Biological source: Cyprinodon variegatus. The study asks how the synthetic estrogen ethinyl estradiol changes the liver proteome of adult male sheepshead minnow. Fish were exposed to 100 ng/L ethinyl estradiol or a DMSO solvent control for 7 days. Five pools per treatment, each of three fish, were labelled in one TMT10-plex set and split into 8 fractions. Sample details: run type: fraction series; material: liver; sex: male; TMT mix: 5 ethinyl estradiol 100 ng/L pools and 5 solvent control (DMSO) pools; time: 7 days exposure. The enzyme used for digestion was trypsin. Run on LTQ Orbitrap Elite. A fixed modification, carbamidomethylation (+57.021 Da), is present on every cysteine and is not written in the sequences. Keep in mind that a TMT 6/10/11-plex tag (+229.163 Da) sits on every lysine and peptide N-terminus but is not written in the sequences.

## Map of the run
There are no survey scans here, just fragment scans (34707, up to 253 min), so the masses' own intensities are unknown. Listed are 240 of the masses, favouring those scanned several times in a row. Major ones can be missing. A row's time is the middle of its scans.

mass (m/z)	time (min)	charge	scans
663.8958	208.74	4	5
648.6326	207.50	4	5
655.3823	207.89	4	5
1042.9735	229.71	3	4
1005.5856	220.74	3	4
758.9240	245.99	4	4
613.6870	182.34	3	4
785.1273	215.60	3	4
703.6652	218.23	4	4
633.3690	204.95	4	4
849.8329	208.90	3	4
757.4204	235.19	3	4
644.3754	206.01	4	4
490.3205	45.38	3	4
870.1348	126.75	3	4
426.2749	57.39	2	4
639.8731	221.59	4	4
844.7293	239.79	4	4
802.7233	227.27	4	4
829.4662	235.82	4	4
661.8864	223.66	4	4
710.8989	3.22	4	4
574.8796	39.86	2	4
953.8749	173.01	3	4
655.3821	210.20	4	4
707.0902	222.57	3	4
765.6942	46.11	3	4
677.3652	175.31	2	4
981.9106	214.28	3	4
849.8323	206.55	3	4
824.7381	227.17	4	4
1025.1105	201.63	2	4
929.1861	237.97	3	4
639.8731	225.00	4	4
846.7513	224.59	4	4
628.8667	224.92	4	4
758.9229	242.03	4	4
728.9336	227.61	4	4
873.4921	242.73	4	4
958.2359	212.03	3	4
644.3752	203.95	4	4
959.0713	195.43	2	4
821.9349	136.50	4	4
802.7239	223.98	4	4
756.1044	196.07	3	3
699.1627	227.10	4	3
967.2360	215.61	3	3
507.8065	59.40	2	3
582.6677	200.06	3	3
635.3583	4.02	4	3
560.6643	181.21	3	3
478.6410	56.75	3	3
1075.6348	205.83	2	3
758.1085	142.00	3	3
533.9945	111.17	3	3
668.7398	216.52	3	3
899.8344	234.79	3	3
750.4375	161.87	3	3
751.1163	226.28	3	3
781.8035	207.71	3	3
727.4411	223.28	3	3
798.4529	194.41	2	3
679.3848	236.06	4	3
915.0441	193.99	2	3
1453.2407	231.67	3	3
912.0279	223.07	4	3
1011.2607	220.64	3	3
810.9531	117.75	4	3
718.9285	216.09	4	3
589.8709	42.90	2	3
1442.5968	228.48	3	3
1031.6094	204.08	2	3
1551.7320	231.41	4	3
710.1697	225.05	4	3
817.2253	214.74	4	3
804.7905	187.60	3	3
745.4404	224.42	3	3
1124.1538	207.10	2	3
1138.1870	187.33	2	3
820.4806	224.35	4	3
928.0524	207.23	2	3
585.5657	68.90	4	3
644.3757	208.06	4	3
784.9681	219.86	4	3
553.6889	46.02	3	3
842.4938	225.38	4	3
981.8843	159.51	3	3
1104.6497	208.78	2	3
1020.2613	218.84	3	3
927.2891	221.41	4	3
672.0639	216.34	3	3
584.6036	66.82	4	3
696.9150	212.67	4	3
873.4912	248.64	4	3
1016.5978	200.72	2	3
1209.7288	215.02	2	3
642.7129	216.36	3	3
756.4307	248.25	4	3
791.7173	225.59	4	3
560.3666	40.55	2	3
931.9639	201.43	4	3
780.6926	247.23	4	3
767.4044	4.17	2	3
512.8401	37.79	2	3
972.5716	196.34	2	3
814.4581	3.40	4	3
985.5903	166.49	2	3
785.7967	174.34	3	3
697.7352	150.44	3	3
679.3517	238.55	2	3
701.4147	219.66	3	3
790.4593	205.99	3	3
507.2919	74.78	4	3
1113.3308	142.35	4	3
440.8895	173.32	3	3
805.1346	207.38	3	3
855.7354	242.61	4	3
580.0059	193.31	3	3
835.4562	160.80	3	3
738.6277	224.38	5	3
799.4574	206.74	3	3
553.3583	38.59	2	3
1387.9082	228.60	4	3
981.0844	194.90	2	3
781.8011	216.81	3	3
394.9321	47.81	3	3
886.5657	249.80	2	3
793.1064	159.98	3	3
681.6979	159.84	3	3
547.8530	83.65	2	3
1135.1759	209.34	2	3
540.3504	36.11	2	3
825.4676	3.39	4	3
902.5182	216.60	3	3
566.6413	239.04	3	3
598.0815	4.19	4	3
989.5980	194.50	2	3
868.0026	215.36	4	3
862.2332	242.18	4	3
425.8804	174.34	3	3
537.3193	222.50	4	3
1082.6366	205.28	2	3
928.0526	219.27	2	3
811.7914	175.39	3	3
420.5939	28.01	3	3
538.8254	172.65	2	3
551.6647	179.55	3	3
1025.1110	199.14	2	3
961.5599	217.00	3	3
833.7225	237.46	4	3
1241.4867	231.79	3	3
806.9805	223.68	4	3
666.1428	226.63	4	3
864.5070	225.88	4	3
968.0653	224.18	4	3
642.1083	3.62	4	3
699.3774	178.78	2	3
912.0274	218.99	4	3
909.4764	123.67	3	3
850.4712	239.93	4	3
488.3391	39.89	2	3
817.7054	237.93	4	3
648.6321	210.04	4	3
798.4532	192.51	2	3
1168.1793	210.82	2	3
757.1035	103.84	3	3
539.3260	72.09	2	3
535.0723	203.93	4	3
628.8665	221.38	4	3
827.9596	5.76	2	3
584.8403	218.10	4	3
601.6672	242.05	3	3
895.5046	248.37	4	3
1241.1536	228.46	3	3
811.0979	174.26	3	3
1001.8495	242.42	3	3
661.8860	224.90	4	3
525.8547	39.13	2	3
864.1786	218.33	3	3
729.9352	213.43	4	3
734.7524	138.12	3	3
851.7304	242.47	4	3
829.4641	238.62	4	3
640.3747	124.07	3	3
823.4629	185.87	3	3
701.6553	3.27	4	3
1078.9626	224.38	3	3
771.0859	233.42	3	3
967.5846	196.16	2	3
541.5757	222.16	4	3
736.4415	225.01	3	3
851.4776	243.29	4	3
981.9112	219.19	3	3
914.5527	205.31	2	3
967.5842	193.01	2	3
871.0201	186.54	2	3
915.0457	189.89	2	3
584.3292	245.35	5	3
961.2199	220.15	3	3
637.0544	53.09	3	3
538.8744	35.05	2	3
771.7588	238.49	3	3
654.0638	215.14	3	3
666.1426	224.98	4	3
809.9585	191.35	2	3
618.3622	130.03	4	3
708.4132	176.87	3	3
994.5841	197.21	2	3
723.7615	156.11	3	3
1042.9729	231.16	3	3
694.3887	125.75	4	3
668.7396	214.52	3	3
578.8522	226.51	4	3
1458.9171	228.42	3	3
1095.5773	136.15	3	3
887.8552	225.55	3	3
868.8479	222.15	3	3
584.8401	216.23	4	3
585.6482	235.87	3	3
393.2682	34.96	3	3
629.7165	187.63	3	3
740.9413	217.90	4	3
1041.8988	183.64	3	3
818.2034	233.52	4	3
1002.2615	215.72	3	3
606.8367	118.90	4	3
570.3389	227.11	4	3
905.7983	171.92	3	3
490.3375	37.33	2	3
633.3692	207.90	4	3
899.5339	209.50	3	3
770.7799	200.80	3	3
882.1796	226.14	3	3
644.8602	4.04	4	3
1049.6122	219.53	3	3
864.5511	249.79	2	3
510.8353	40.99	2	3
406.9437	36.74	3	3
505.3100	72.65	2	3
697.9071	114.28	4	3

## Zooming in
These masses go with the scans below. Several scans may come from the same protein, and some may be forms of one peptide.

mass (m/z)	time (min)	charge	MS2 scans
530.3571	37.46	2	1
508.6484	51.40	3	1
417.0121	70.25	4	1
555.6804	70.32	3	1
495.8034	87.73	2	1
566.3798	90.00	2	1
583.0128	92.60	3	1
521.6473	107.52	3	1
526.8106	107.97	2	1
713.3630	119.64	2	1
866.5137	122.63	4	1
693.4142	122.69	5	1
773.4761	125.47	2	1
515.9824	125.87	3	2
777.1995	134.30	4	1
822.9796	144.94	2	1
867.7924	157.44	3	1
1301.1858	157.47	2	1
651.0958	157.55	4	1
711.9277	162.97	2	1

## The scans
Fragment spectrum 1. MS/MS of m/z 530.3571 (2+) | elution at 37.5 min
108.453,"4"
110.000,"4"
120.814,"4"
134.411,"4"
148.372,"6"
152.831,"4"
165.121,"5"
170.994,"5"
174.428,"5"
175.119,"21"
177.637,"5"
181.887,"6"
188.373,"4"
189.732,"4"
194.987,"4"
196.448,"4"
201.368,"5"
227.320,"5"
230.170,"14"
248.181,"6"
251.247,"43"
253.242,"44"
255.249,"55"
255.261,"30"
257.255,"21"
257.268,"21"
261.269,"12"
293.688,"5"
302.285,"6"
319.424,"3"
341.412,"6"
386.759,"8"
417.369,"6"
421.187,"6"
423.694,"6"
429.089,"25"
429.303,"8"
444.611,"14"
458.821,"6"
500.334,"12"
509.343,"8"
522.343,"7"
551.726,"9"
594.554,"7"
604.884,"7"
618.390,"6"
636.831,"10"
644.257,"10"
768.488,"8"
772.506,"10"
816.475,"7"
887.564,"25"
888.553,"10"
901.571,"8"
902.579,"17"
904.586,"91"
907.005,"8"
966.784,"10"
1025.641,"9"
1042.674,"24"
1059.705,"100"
Proposed sequence: unidentified

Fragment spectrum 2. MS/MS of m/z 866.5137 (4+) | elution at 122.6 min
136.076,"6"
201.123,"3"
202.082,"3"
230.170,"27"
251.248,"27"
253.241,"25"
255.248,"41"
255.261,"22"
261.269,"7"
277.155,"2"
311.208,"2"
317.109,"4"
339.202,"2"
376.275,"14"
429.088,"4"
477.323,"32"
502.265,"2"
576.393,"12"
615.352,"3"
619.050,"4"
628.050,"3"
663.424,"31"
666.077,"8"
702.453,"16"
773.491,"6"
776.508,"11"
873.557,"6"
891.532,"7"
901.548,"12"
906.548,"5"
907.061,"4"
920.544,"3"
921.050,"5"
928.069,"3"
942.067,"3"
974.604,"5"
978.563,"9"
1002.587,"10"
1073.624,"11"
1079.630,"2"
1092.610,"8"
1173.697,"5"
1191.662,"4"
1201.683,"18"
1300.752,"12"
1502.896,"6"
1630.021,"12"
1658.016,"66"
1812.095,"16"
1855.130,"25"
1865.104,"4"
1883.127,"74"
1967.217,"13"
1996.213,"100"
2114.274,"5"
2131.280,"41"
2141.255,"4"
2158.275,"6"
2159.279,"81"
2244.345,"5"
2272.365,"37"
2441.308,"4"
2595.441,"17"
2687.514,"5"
Proposed sequence: KDAQTAQVKPGALYLVNSDLSVTK
Reliability: 99%
Protein: Regucalcin (A0A3Q2DD71)
Labelled peaks: {"376.275": "y1", "477.323": "y2", "576.393": "y3", "663.424": "y4", "776.508": "y5", "891.532": "y6", "978.563": "y7", "1092.610": "y8", "1191.662": "y9", "702.453": "b2", "773.491": "b3", "901.548": "b4", "1002.587": "b5", "1073.624": "b6", "1201.683": "b7", "1300.752": "b8", "1658.016": "b9", "1812.095": "b11", "906.548": "b11(2+)", "1883.127": "b12", "942.067": "b12(2+)", "1996.213": "b13", "666.077": "b13(3+)", "2159.279": "b14", "2272.365": "b15", "2687.514": "b19", "2244.345": "y17-H2O", "1865.104": "b12-H2O", "2141.255": "b14-H2O", "873.557": "a4", "974.604": "a5", "1173.697": "a7", "1630.021": "a9", "1855.130": "a12", "2131.280": "a14", "201.123": "LS internal", "202.082": "NS internal", "277.155": "LY internal", "317.109": "NSD internal", "339.202": "PGAL internal", "502.265": "PGALY internal", "615.352": "PGALYL internal", "136.076": "immonium Y", "230.170": "intact tag"}

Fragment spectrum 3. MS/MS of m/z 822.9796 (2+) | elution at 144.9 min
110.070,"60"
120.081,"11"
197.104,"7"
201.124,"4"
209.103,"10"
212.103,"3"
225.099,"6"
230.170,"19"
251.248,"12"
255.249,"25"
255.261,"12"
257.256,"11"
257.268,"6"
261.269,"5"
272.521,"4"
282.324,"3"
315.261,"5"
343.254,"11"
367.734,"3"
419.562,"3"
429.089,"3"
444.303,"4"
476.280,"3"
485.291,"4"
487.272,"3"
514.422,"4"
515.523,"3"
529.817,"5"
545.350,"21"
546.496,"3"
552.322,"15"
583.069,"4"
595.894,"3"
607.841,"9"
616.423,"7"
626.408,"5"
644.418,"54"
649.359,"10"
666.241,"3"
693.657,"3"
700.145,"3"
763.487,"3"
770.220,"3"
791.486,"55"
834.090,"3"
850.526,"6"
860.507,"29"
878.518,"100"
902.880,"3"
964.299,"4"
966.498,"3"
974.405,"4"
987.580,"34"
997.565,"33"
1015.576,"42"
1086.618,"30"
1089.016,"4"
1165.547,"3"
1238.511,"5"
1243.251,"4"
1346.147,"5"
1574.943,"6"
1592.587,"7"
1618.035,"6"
Proposed sequence: ITTVFSHAQTVVL
Reliability: 99%
Protein: 40S ribosomal protein S27 (A0A3Q2DJA4)
Labelled peaks: {"343.254": "b1", "444.303": "b2", "545.350": "b3", "644.418": "b4", "791.486": "b5", "878.518": "b6", "1015.576": "b7", "1086.618": "b8", "607.841": "b9(2+)", "626.408": "b4-H2O", "860.507": "b6-H2O", "997.565": "b7-H2O", "649.359": "b10-H2O(2+)", "315.261": "a1", "616.423": "a4", "763.487": "a5", "850.526": "a6", "987.580": "a7", "197.104": "SH-CO internal", "201.124": "TV internal", "209.103": "HA internal", "225.099": "SH internal", "110.070": "immonium H", "120.081": "immonium F", "230.170": "intact tag"}

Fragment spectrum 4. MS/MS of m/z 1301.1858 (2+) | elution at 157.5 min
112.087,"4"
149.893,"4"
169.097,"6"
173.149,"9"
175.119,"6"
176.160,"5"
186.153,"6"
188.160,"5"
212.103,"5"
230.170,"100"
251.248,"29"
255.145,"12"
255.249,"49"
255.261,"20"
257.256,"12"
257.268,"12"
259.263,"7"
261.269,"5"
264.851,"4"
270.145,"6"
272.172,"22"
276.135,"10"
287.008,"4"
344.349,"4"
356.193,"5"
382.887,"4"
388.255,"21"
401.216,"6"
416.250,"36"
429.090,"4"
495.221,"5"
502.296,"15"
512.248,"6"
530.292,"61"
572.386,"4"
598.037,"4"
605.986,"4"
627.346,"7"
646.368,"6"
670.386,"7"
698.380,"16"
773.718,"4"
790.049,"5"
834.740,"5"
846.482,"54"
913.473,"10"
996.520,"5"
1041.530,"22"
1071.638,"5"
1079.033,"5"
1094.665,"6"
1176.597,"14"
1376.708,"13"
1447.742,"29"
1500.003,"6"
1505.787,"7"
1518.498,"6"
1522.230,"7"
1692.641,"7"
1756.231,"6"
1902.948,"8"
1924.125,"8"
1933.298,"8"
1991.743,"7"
Proposed sequence: WNPATNQIASLGTGDTVGFAVPR
Reliability: 99%
Protein: Regucalcin (A0A3Q2DD71)
Labelled peaks: {"175.119": "y1", "272.172": "y2", "646.368": "y6", "846.482": "y8", "1176.597": "y12", "1376.708": "y14", "1447.742": "y15", "416.250": "b1", "530.292": "b2", "627.346": "b3", "698.380": "b4", "913.473": "b6", "1041.530": "b7", "255.145": "y2-NH3", "388.255": "a1", "502.296": "a2", "670.386": "a4", "169.097": "PA internal", "212.103": "NP internal", "270.145": "PAT internal", "276.135": "GFA internal", "356.193": "NQI internal", "512.248": "PATNQ internal", "112.087": "immonium R-NH3", "230.170": "intact tag"}

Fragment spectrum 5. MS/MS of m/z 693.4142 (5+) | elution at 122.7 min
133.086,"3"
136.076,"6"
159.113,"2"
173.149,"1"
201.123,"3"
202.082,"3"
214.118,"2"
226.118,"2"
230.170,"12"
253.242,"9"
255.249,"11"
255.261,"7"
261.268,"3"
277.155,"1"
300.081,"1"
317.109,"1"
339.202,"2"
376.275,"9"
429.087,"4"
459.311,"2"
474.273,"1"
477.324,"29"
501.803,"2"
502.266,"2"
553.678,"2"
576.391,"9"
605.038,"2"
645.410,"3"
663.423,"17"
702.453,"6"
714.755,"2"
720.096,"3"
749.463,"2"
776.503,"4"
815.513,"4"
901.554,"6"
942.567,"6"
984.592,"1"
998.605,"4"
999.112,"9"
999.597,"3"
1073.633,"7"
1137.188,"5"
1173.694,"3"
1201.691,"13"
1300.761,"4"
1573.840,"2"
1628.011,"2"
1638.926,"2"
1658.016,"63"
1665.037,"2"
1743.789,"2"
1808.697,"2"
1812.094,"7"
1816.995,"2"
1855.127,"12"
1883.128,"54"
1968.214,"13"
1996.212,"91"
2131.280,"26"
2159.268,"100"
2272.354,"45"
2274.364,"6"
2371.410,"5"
The same neutral mass as scan 2, in a different charge state and at about the same time. The peaks in common include scan 2's b13, b14, b15, y1, y2, y3, y4 and y5.
Proposed sequence: KDAQTAQVKPGALYLVNSDLSVTK
Reliability: 99%
Protein: Regucalcin (A0A3Q2DD71)
Labelled peaks: {"376.275": "y1", "477.324": "y2", "576.391": "y3", "663.423": "y4", "776.503": "y5", "702.453": "b2", "901.554": "b4", "501.803": "b5(2+)", "1073.633": "b6", "1201.691": "b7", "1300.761": "b8", "1658.016": "b9", "1812.094": "b11", "1883.128": "b12", "1996.212": "b13", "998.605": "b13(2+)", "2159.268": "b14", "2272.354": "b15", "2371.410": "b16", "459.311": "y2-H2O", "645.410": "y4-H2O", "984.592": "b5-H2O", "1173.694": "a7", "1855.127": "a12", "1968.214": "a13", "2131.280": "a14", "201.123": "LS internal", "202.082": "NS internal", "214.118": "VN internal", "226.118": "PGA internal", "277.155": "LY internal", "317.109": "NSD internal", "339.202": "PGAL internal", "502.266": "PGALY internal", "136.076": "immonium Y", "230.170": "intact tag"}

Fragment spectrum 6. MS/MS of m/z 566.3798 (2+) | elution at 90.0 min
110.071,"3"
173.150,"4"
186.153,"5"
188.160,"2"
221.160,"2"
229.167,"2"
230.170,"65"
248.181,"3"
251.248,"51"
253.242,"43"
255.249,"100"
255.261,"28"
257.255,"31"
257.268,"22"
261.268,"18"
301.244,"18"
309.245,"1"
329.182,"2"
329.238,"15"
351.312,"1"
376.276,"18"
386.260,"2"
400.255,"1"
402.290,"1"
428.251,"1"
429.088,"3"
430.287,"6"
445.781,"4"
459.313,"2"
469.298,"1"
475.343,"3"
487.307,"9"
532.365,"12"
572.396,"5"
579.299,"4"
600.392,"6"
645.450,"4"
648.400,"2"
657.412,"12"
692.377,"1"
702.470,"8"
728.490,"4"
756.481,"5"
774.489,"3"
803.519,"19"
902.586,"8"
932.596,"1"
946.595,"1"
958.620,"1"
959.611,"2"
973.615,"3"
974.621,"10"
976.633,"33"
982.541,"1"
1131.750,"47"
Proposed sequence: VTGLGVK
Reliability: 99%
Protein: Regucalcin (A0A3Q2DD71)
Labelled peaks: {"376.276": "y1", "475.343": "y2", "532.365": "y3", "645.450": "y4", "702.470": "y5", "803.519": "y6", "329.238": "b1", "430.287": "b2", "487.307": "b3", "600.392": "b4", "657.412": "b5", "756.481": "b6", "469.298": "b3-H2O", "301.244": "a1", "402.290": "a2", "459.313": "a3", "572.396": "a4", "728.490": "a6", "1131.750": "p", "329.182": "TGLG internal", "230.170": "intact tag"}

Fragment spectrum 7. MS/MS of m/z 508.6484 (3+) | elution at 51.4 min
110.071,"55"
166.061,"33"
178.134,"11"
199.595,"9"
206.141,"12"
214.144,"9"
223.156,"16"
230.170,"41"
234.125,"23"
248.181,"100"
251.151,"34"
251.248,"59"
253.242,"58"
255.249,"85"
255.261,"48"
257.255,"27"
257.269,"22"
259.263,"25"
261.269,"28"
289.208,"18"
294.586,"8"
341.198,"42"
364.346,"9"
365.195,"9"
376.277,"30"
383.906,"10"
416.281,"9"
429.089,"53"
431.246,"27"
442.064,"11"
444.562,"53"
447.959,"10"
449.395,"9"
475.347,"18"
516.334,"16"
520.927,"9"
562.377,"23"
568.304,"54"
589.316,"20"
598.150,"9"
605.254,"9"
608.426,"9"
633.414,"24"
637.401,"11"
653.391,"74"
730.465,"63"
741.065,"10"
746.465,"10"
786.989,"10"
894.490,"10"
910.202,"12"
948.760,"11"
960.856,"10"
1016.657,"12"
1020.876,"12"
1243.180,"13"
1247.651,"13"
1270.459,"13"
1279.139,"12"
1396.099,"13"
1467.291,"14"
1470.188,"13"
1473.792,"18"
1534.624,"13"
Proposed sequence: LHNSIPASVK
Reliability: 99%
Protein: Glycerate kinase (A0A3Q2CIU7)
Labelled peaks: {"376.277": "y1", "475.347": "y2", "562.377": "y3", "633.414": "y4", "730.465": "y5", "341.198": "b4(2+)", "110.071": "immonium H", "230.170": "intact tag"}

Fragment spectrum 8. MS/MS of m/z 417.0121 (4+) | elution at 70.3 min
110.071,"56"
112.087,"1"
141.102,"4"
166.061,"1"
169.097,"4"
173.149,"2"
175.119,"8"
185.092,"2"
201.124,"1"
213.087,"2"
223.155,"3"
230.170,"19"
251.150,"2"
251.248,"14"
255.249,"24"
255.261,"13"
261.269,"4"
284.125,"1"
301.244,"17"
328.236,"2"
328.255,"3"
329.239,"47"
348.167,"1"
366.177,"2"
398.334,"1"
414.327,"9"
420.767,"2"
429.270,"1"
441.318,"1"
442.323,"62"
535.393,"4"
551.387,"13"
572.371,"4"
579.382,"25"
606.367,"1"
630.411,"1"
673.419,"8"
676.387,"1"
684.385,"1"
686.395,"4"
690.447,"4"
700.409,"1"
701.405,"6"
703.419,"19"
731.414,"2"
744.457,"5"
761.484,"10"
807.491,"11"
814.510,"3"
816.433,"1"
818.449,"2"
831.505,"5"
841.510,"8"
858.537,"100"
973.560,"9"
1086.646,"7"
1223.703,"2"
Proposed sequence: VIHIDPATGKR
Reliability: 99%
Protein: Regucalcin (A0A3Q2DD71)
Labelled peaks: {"175.119": "y1", "690.447": "y4", "761.484": "y5", "858.537": "y6", "973.560": "y7", "1086.646": "y8", "1223.703": "y9", "329.239": "b1", "442.323": "b2", "579.382": "b3", "807.491": "b5", "572.371": "y3-NH3", "673.419": "y4-NH3", "744.457": "y5-NH3", "841.510": "y6-NH3", "420.767": "y6-H2O(2+)", "301.244": "a1", "414.327": "a2", "551.387": "a3", "141.102": "PA-CO internal", "169.097": "PA internal", "185.092": "DP-CO internal", "213.087": "DP internal", "223.155": "IH-CO internal", "251.150": "IH internal", "284.125": "DPA internal", "366.177": "HID internal", "110.071": "immonium H", "112.087": "immonium R-NH3", "230.170": "intact tag"}

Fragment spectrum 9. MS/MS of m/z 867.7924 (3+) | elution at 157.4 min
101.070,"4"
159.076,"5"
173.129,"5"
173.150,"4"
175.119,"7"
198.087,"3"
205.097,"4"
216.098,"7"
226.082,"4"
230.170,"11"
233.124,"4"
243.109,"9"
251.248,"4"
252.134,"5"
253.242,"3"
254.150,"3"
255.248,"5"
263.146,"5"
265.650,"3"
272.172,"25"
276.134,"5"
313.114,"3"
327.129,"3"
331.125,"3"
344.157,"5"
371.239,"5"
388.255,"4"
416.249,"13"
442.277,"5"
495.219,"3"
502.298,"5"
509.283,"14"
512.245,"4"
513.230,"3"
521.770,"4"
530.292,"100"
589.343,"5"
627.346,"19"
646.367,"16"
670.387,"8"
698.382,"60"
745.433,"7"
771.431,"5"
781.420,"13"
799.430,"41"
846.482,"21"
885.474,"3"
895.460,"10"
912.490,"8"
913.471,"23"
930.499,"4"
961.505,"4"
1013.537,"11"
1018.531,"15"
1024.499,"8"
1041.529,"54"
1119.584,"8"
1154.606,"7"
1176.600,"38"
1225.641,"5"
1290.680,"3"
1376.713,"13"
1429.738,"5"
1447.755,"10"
Same neutral mass as scan 4, in a different charge state and at about the same time. Recurring here: scan 4's b7, y1, y2, y6, y8, y12, y14 and y15.
Proposed sequence: WNPATNQIASLGTGDTVGFAVPR
Reliability: 99%
Protein: Regucalcin (A0A3Q2DD71)
Labelled peaks: {"175.119": "y1", "272.172": "y2", "371.239": "y3", "442.277": "y4", "589.343": "y5", "646.367": "y6", "745.433": "y7", "846.482": "y8", "961.505": "y9", "1018.531": "y10", "1119.584": "y11", "1176.600": "y12", "1376.713": "y14", "1447.755": "y15", "416.249": "b1", "530.292": "b2", "627.346": "b3", "698.382": "b4", "799.430": "b5", "913.471": "b6", "1041.529": "b7", "1154.606": "b8", "1225.641": "b9", "1429.738": "y15-H2O", "781.420": "b5-H2O", "895.460": "b6-H2O", "1024.499": "b7-NH3", "388.255": "a1", "502.298": "a2", "670.387": "a4", "771.431": "a5", "885.474": "a6", "1013.537": "a7", "159.076": "AS internal", "198.087": "TN-H2O internal", "205.097": "GF internal", "216.098": "TN internal", "243.109": "NQ internal", "276.134": "GFA internal", "331.125": "GTGD internal", "344.157": "TNQ internal", "512.245": "PATNQ internal", "101.070": "immonium Q", "230.170": "intact tag"}

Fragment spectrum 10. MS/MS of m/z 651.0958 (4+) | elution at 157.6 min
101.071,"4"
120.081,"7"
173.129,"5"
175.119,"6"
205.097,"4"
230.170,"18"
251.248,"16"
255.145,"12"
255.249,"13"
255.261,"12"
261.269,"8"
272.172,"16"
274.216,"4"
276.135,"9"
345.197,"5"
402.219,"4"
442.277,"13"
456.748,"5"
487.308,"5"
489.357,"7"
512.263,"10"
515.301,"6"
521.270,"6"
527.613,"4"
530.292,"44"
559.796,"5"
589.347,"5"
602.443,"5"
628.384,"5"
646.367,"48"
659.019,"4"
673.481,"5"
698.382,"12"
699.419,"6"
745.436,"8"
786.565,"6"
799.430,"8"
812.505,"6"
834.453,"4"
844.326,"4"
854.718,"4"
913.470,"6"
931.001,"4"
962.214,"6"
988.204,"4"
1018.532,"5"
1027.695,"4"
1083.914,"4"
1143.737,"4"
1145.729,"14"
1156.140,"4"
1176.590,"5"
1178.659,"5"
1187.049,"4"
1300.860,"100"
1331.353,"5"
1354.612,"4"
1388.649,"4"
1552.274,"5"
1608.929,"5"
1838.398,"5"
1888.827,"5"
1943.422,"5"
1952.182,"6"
The same neutral mass as scan 9, at another charge and at about the same time. The peaks in common include scan 9's y1, y2, y4, y5, y6, y7, y10 and y12.
Proposed sequence: WNPATNQIASLGTGDTVGFAVPR
Reliability: 99%
Protein: Regucalcin (A0A3Q2DD71)
Labelled peaks: {"175.119": "y1", "272.172": "y2", "442.277": "y4", "589.347": "y5", "646.367": "y6", "745.436": "y7", "1018.532": "y10", "1176.590": "y12", "530.292": "b2", "698.382": "b4", "799.430": "b5", "913.470": "b6", "255.145": "y2-NH3", "276.135": "GFA internal", "101.071": "immonium Q", "120.081": "immonium F", "230.170": "intact tag"}

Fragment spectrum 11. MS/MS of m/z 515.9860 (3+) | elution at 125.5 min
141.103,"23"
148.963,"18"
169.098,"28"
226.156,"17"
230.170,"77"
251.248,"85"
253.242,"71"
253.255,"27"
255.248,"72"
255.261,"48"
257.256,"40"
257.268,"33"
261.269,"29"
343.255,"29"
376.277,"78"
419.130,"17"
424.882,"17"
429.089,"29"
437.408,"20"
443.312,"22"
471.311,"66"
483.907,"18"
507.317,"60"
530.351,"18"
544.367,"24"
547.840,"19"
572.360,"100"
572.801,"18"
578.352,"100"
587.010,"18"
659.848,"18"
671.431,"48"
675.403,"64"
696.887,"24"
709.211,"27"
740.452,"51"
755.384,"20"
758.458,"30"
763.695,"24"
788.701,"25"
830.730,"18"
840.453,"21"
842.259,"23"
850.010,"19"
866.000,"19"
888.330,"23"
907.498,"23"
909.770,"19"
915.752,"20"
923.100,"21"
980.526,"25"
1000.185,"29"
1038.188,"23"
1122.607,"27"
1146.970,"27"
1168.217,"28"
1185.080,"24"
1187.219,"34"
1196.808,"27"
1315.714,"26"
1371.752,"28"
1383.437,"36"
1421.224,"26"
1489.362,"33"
Proposed sequence: LQTVSLPAMK
Reliability: 99%
Protein: Regucalcin (A0A3Q2DD71)
Labelled peaks: {"376.277": "y1", "507.317": "y2", "578.352": "y3", "675.403": "y4", "343.255": "b1", "471.311": "b2", "572.360": "b3", "671.431": "b4", "758.458": "b5", "740.452": "b5-H2O", "443.312": "a2", "544.367": "a3", "230.170": "intact tag"}

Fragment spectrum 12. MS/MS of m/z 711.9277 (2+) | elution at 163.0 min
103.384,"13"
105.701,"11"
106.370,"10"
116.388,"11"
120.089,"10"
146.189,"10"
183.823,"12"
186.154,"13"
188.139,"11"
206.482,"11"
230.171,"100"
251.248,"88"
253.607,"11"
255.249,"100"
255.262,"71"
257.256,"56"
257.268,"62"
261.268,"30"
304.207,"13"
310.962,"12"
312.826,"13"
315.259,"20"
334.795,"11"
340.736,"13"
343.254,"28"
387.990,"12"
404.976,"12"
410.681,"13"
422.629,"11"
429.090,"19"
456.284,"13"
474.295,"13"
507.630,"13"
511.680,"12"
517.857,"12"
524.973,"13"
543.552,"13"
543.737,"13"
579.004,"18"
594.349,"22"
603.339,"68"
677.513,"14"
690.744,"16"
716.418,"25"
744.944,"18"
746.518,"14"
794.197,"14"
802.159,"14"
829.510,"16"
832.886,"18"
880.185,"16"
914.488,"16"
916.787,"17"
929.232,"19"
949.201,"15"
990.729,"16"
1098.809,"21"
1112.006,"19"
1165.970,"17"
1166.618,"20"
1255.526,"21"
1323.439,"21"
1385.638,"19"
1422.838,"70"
Proposed sequence: LMEILMSK
Reliability: 90%
Protein: Myosin Ic, paralog a (A0A3Q2DGK3)
Labelled peaks: {"594.349": "y3", "343.254": "b1", "474.295": "b2", "603.339": "b3", "716.418": "b4", "829.510": "b5", "456.284": "b2-H2O", "315.259": "a1", "1422.838": "p", "230.171": "intact tag"}

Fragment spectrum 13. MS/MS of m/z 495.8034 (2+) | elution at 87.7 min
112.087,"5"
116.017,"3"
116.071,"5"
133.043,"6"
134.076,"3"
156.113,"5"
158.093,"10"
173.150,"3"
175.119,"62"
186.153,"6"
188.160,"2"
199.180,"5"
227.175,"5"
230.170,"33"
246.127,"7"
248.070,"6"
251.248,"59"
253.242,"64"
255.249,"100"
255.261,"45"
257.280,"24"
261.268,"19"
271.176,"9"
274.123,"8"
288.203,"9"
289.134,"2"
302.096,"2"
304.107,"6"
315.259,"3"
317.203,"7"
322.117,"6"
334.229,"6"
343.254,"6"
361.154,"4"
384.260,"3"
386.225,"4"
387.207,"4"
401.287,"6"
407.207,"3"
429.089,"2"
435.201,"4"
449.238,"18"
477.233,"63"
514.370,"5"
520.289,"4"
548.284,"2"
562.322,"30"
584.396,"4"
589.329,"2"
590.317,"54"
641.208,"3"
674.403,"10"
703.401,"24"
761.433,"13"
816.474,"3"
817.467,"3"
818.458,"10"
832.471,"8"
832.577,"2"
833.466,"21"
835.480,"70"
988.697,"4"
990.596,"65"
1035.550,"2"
Proposed sequence: LLAGTMR
Reliability: 55%
Protein: Regucalcin (A0A3Q2DD71), if the peptide is right
Labelled peaks: {"175.119": "y1", "407.207": "y3", "343.254": "b1", "584.396": "b4", "158.093": "y1-NH3", "289.134": "y2-NH3", "315.259": "a1", "990.596": "p", "112.087": "immonium R-NH3", "230.170": "intact tag"}

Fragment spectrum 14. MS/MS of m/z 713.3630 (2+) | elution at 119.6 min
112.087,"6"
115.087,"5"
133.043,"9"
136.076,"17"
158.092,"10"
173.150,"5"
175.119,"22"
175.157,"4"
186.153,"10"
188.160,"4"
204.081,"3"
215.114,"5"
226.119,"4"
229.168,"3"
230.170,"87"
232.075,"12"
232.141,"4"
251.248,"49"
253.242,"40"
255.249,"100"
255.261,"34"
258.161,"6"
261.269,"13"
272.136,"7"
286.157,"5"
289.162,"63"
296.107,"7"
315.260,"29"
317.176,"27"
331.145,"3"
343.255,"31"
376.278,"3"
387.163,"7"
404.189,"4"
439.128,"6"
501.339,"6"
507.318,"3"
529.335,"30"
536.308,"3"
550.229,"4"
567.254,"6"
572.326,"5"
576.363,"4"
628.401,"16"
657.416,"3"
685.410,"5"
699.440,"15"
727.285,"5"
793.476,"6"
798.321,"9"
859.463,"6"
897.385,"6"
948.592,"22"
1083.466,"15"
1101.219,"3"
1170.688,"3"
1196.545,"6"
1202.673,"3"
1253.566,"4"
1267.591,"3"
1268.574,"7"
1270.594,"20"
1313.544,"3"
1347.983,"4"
Proposed sequence: LWVACYDGGR
Reliability: 99%
Protein: Regucalcin (A0A3Q2DD71)
Labelled peaks: {"175.119": "y1", "232.141": "y2", "289.162": "y3", "404.189": "y4", "567.254": "y5", "727.285": "y6", "798.321": "y7", "897.385": "y8", "1083.466": "y9", "343.255": "b1", "529.335": "b2", "628.401": "b3", "699.440": "b4", "859.463": "b5", "158.092": "y1-NH3", "215.114": "y2-NH3", "272.136": "y3-NH3", "387.163": "y4-NH3", "550.229": "y5-NH3", "315.260": "a1", "501.339": "a2", "331.145": "VAC internal", "439.128": "CYD internal", "112.087": "immonium R-NH3", "133.043": "immonium C(cam)", "136.076": "immonium Y", "230.170": "intact tag"}

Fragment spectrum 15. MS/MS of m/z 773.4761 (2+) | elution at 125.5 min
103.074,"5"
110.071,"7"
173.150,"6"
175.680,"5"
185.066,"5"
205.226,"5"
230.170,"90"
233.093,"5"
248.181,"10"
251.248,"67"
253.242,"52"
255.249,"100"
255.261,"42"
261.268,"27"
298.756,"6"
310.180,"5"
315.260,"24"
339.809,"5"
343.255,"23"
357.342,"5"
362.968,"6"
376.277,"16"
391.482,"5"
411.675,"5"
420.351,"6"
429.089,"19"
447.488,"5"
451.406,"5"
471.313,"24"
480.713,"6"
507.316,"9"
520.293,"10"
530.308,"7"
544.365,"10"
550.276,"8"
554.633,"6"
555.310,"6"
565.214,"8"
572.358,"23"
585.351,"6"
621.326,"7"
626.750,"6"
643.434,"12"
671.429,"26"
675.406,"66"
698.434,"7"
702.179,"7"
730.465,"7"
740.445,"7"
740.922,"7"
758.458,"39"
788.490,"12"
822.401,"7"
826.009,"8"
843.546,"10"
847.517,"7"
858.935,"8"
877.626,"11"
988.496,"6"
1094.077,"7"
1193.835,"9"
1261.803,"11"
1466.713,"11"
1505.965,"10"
Same neutral mass as scan 11, in a different charge state and at about the same time. Shared peaks include that scan's b1, b2, b3, b4, b5, y1, y2 and y4.
Proposed sequence: LQTVSLPAMK
Reliability: 99%
Protein: Regucalcin (A0A3Q2DD71)
Labelled peaks: {"376.277": "y1", "507.316": "y2", "675.406": "y4", "788.490": "y5", "343.255": "b1", "471.313": "b2", "572.358": "b3", "671.429": "b4", "758.458": "b5", "740.445": "b5-H2O", "315.260": "a1", "544.365": "a3", "643.434": "a4", "730.465": "a5", "230.170": "intact tag"}

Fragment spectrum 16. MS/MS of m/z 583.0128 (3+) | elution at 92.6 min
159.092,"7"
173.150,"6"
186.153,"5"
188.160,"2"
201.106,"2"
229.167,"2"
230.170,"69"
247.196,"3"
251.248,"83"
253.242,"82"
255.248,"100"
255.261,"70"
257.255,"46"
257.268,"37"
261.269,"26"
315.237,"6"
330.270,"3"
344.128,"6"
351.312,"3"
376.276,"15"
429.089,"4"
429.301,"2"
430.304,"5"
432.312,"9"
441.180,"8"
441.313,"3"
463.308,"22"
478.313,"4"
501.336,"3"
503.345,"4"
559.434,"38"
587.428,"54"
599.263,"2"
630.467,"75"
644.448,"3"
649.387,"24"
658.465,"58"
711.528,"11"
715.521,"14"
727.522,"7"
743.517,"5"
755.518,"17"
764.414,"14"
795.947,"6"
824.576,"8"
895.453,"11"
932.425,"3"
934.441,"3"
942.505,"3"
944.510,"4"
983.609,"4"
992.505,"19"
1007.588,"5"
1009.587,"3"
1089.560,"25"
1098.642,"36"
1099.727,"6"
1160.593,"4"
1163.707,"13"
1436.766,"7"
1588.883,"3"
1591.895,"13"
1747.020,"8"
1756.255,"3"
Proposed sequence: KAPPMDWSK
Reliability: 99%
Protein: Na(+)/H(+) exchange regulatory cofactor NHE-RF (A0A3Q2GJW4)
Labelled peaks: {"376.276": "y1", "463.308": "y2", "649.387": "y3", "764.414": "y4", "895.453": "y5", "992.505": "y6", "1089.560": "y7", "1160.593": "y8", "587.428": "b1", "658.465": "b2", "755.518": "b3", "983.609": "b5", "1098.642": "b6", "559.434": "a1", "630.467": "a2", "727.522": "a3", "1747.020": "p", "344.128": "PMD internal", "441.180": "PPMD internal", "159.092": "immonium W", "230.170": "intact tag"}

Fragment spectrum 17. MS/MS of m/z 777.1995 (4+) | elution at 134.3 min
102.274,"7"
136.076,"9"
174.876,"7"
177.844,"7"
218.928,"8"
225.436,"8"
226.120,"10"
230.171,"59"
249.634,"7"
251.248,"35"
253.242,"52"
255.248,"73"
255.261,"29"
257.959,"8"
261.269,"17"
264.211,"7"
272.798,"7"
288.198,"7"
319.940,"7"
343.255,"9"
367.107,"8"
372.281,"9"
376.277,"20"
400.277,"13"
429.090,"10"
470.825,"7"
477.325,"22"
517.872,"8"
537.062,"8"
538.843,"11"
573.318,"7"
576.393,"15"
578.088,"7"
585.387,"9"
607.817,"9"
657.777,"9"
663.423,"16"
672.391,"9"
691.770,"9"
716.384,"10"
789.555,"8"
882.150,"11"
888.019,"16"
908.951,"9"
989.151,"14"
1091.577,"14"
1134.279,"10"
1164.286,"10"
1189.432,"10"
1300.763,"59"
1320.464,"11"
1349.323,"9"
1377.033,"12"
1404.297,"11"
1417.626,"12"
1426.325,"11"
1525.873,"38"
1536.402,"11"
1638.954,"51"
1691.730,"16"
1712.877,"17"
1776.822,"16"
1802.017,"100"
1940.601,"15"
Relative to scan 2, this peptide measures about 357.26 Da lighter. The peaks in common include that scan's y1, y2, y3 and y4. Moved by the same mass: that scan's b6 to 716.384 (b5 here), b9 to 1300.763 (b8 here), b12 to 1525.873 (b11 here), b13 to 1638.954 (b12 here), b14 to 1802.017 (b13 here).
Proposed sequence: DAQTAQVKPGALYLVNSDLSVTK
Reliability: 90%
Protein: Regucalcin (A0A3Q2DD71)
Labelled peaks: {"376.277": "y1", "477.325": "y2", "576.393": "y3", "663.423": "y4", "716.384": "b5", "1300.763": "b8", "1525.873": "b11", "1638.954": "b12", "1802.017": "b13", "226.120": "PGA internal", "136.076": "immonium Y", "230.171": "intact tag"}

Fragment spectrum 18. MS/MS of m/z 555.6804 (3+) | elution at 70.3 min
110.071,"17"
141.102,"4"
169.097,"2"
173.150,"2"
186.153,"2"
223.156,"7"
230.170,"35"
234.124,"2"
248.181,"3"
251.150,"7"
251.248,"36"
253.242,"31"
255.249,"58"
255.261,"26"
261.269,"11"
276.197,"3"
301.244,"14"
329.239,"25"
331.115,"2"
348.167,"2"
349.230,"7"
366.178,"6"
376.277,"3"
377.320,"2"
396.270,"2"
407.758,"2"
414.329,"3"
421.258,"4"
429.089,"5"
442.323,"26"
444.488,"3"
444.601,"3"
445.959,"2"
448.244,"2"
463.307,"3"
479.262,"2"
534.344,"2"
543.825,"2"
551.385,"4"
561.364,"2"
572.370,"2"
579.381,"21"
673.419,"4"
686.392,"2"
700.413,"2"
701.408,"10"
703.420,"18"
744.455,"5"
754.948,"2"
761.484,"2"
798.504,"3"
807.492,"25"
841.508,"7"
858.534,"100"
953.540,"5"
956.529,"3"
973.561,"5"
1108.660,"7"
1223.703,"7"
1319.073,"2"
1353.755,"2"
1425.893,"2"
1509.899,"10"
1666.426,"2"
The same neutral mass as scan 8, at another charge and at about the same time. Shared peaks include scan 8's b1, b2, b3, b5, y5, y6, y7 and y9.
Proposed sequence: VIHIDPATGKR
Reliability: 99%
Protein: Regucalcin (A0A3Q2DD71)
Labelled peaks: {"761.484": "y5", "858.534": "y6", "973.561": "y7", "543.825": "y8(2+)", "1223.703": "y9", "329.239": "b1", "442.323": "b2", "579.381": "b3", "807.492": "b5", "572.370": "y3-NH3", "673.419": "y4-NH3", "744.455": "y5-NH3", "841.508": "y6-NH3", "421.258": "y6-NH3(2+)", "956.529": "y7-NH3", "301.244": "a1", "414.329": "a2", "551.385": "a3", "141.102": "PA-CO internal", "169.097": "PA internal", "223.156": "IH-CO internal", "251.150": "IH internal", "366.178": "HID internal", "479.262": "IHID internal", "110.071": "immonium H", "230.170": "intact tag"}

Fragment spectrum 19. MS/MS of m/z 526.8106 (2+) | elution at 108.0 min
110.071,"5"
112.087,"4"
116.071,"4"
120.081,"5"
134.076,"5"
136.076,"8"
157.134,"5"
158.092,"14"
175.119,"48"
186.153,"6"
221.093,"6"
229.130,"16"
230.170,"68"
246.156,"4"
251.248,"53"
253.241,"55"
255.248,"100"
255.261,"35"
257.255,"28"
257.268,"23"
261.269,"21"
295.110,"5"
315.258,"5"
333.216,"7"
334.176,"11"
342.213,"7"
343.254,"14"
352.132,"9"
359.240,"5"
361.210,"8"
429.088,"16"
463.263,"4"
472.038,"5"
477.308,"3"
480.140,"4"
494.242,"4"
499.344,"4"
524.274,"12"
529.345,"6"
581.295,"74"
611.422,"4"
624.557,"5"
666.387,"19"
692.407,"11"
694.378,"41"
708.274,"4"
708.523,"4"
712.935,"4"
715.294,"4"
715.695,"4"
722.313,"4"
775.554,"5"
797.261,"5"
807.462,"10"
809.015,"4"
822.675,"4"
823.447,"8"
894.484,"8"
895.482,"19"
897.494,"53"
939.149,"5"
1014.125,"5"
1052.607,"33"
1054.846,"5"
Proposed sequence: MYGLLAR
Reliability: 99%
Protein: Glycerate kinase (A0A3Q2CIU7)
Labelled peaks: {"175.119": "y1", "246.156": "y2", "359.240": "y3", "529.345": "y5", "692.407": "y6", "361.210": "b1", "524.274": "b2", "581.295": "b3", "694.378": "b4", "807.462": "b5", "158.092": "y1-NH3", "229.130": "y2-NH3", "342.213": "y3-NH3", "333.216": "a1", "666.387": "a4", "1052.607": "p", "334.176": "YGL internal", "112.087": "immonium R-NH3", "136.076": "immonium Y", "230.170": "intact tag"}

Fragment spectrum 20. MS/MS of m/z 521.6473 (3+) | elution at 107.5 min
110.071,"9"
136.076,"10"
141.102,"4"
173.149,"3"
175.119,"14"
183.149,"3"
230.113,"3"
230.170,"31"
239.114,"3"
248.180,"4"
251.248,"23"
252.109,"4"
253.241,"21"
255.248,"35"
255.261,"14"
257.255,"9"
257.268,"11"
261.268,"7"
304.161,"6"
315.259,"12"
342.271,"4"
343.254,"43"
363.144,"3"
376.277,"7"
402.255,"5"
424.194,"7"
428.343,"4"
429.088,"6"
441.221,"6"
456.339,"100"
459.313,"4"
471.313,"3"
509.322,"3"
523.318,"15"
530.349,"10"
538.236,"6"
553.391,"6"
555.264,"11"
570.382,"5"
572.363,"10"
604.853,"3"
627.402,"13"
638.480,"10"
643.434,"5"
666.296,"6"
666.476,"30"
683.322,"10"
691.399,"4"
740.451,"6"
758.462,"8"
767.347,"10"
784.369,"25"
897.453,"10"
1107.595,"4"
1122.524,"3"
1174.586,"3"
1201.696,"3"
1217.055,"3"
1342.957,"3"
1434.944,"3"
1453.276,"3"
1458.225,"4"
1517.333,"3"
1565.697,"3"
Proposed sequence: LQTVSLPAM[Oxidation]K as its M+1 isotope
Reliability: 90%
Protein: Regucalcin (A0A3Q2DD71)
Labelled peaks: {"376.277": "y1", "523.318": "y2", "691.399": "y4", "343.254": "b1", "471.313": "b2", "572.363": "b3", "758.462": "b5", "459.313": "y2-CH4SO", "530.349": "y3-CH4SO", "627.402": "y4-CH4SO", "1201.696": "y9-H2O", "740.451": "b5-H2O", "315.259": "a1", "230.170": "intact tag"}

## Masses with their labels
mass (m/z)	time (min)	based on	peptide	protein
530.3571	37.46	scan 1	no label	-
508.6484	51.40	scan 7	LHNSIPASVK	Glycerate kinase (A0A3Q2CIU7)
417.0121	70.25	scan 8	VIHIDPATGKR	Regucalcin (A0A3Q2DD71)
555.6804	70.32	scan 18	VIHIDPATGKR	Regucalcin (A0A3Q2DD71)
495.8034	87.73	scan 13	LLAGTMR (uncertain)	Regucalcin (A0A3Q2DD71), if the peptide is right
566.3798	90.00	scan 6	VTGLGVK	Regucalcin (A0A3Q2DD71)
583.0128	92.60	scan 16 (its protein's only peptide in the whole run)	KAPPMDWSK	Na(+)/H(+) exchange regulatory cofactor NHE-RF (A0A3Q2GJW4) (rests on one peptide)
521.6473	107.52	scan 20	LQTVSLPAM[Oxidation]K as its M+1 isotope	Regucalcin (A0A3Q2DD71)
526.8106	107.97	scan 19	MYGLLAR	Glycerate kinase (A0A3Q2CIU7)
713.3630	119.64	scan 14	LWVACYDGGR	Regucalcin (A0A3Q2DD71)
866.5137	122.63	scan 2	KDAQTAQVKPGALYLVNSDLSVTK	Regucalcin (A0A3Q2DD71)
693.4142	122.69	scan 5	KDAQTAQVKPGALYLVNSDLSVTK	Regucalcin (A0A3Q2DD71)
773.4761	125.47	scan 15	LQTVSLPAMK	Regucalcin (A0A3Q2DD71)
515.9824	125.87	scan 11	LQTVSLPAMK	Regucalcin (A0A3Q2DD71)
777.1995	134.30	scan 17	DAQTAQVKPGALYLVNSDLSVTK	Regucalcin (A0A3Q2DD71)
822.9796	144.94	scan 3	ITTVFSHAQTVVL	40S ribosomal protein S27 (A0A3Q2DJA4)
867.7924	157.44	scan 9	WNPATNQIASLGTGDTVGFAVPR	Regucalcin (A0A3Q2DD71)
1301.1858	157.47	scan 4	WNPATNQIASLGTGDTVGFAVPR	Regucalcin (A0A3Q2DD71)
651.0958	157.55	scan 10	WNPATNQIASLGTGDTVGFAVPR	Regucalcin (A0A3Q2DD71)
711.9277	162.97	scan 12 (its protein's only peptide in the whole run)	LMEILMSK	Myosin Ic, paralog a (A0A3Q2DGK3) (rests on one peptide)

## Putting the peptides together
- Scans 2, 4, 5, 6, 8, 9, 10, 11, 14, 15, 17, 18 and 20: 7 peptides of Regucalcin (A0A3Q2DD71). These scans cover residues 43-65, 121-144, 213-243 and 283-289 of its 298 residues. Scan 13 may belong here too.
- Scans 7 and 19: 2 peptides of Glycerate kinase (A0A3Q2CIU7). These scans cover residues 269-278 and 344-350 of its 524 residues.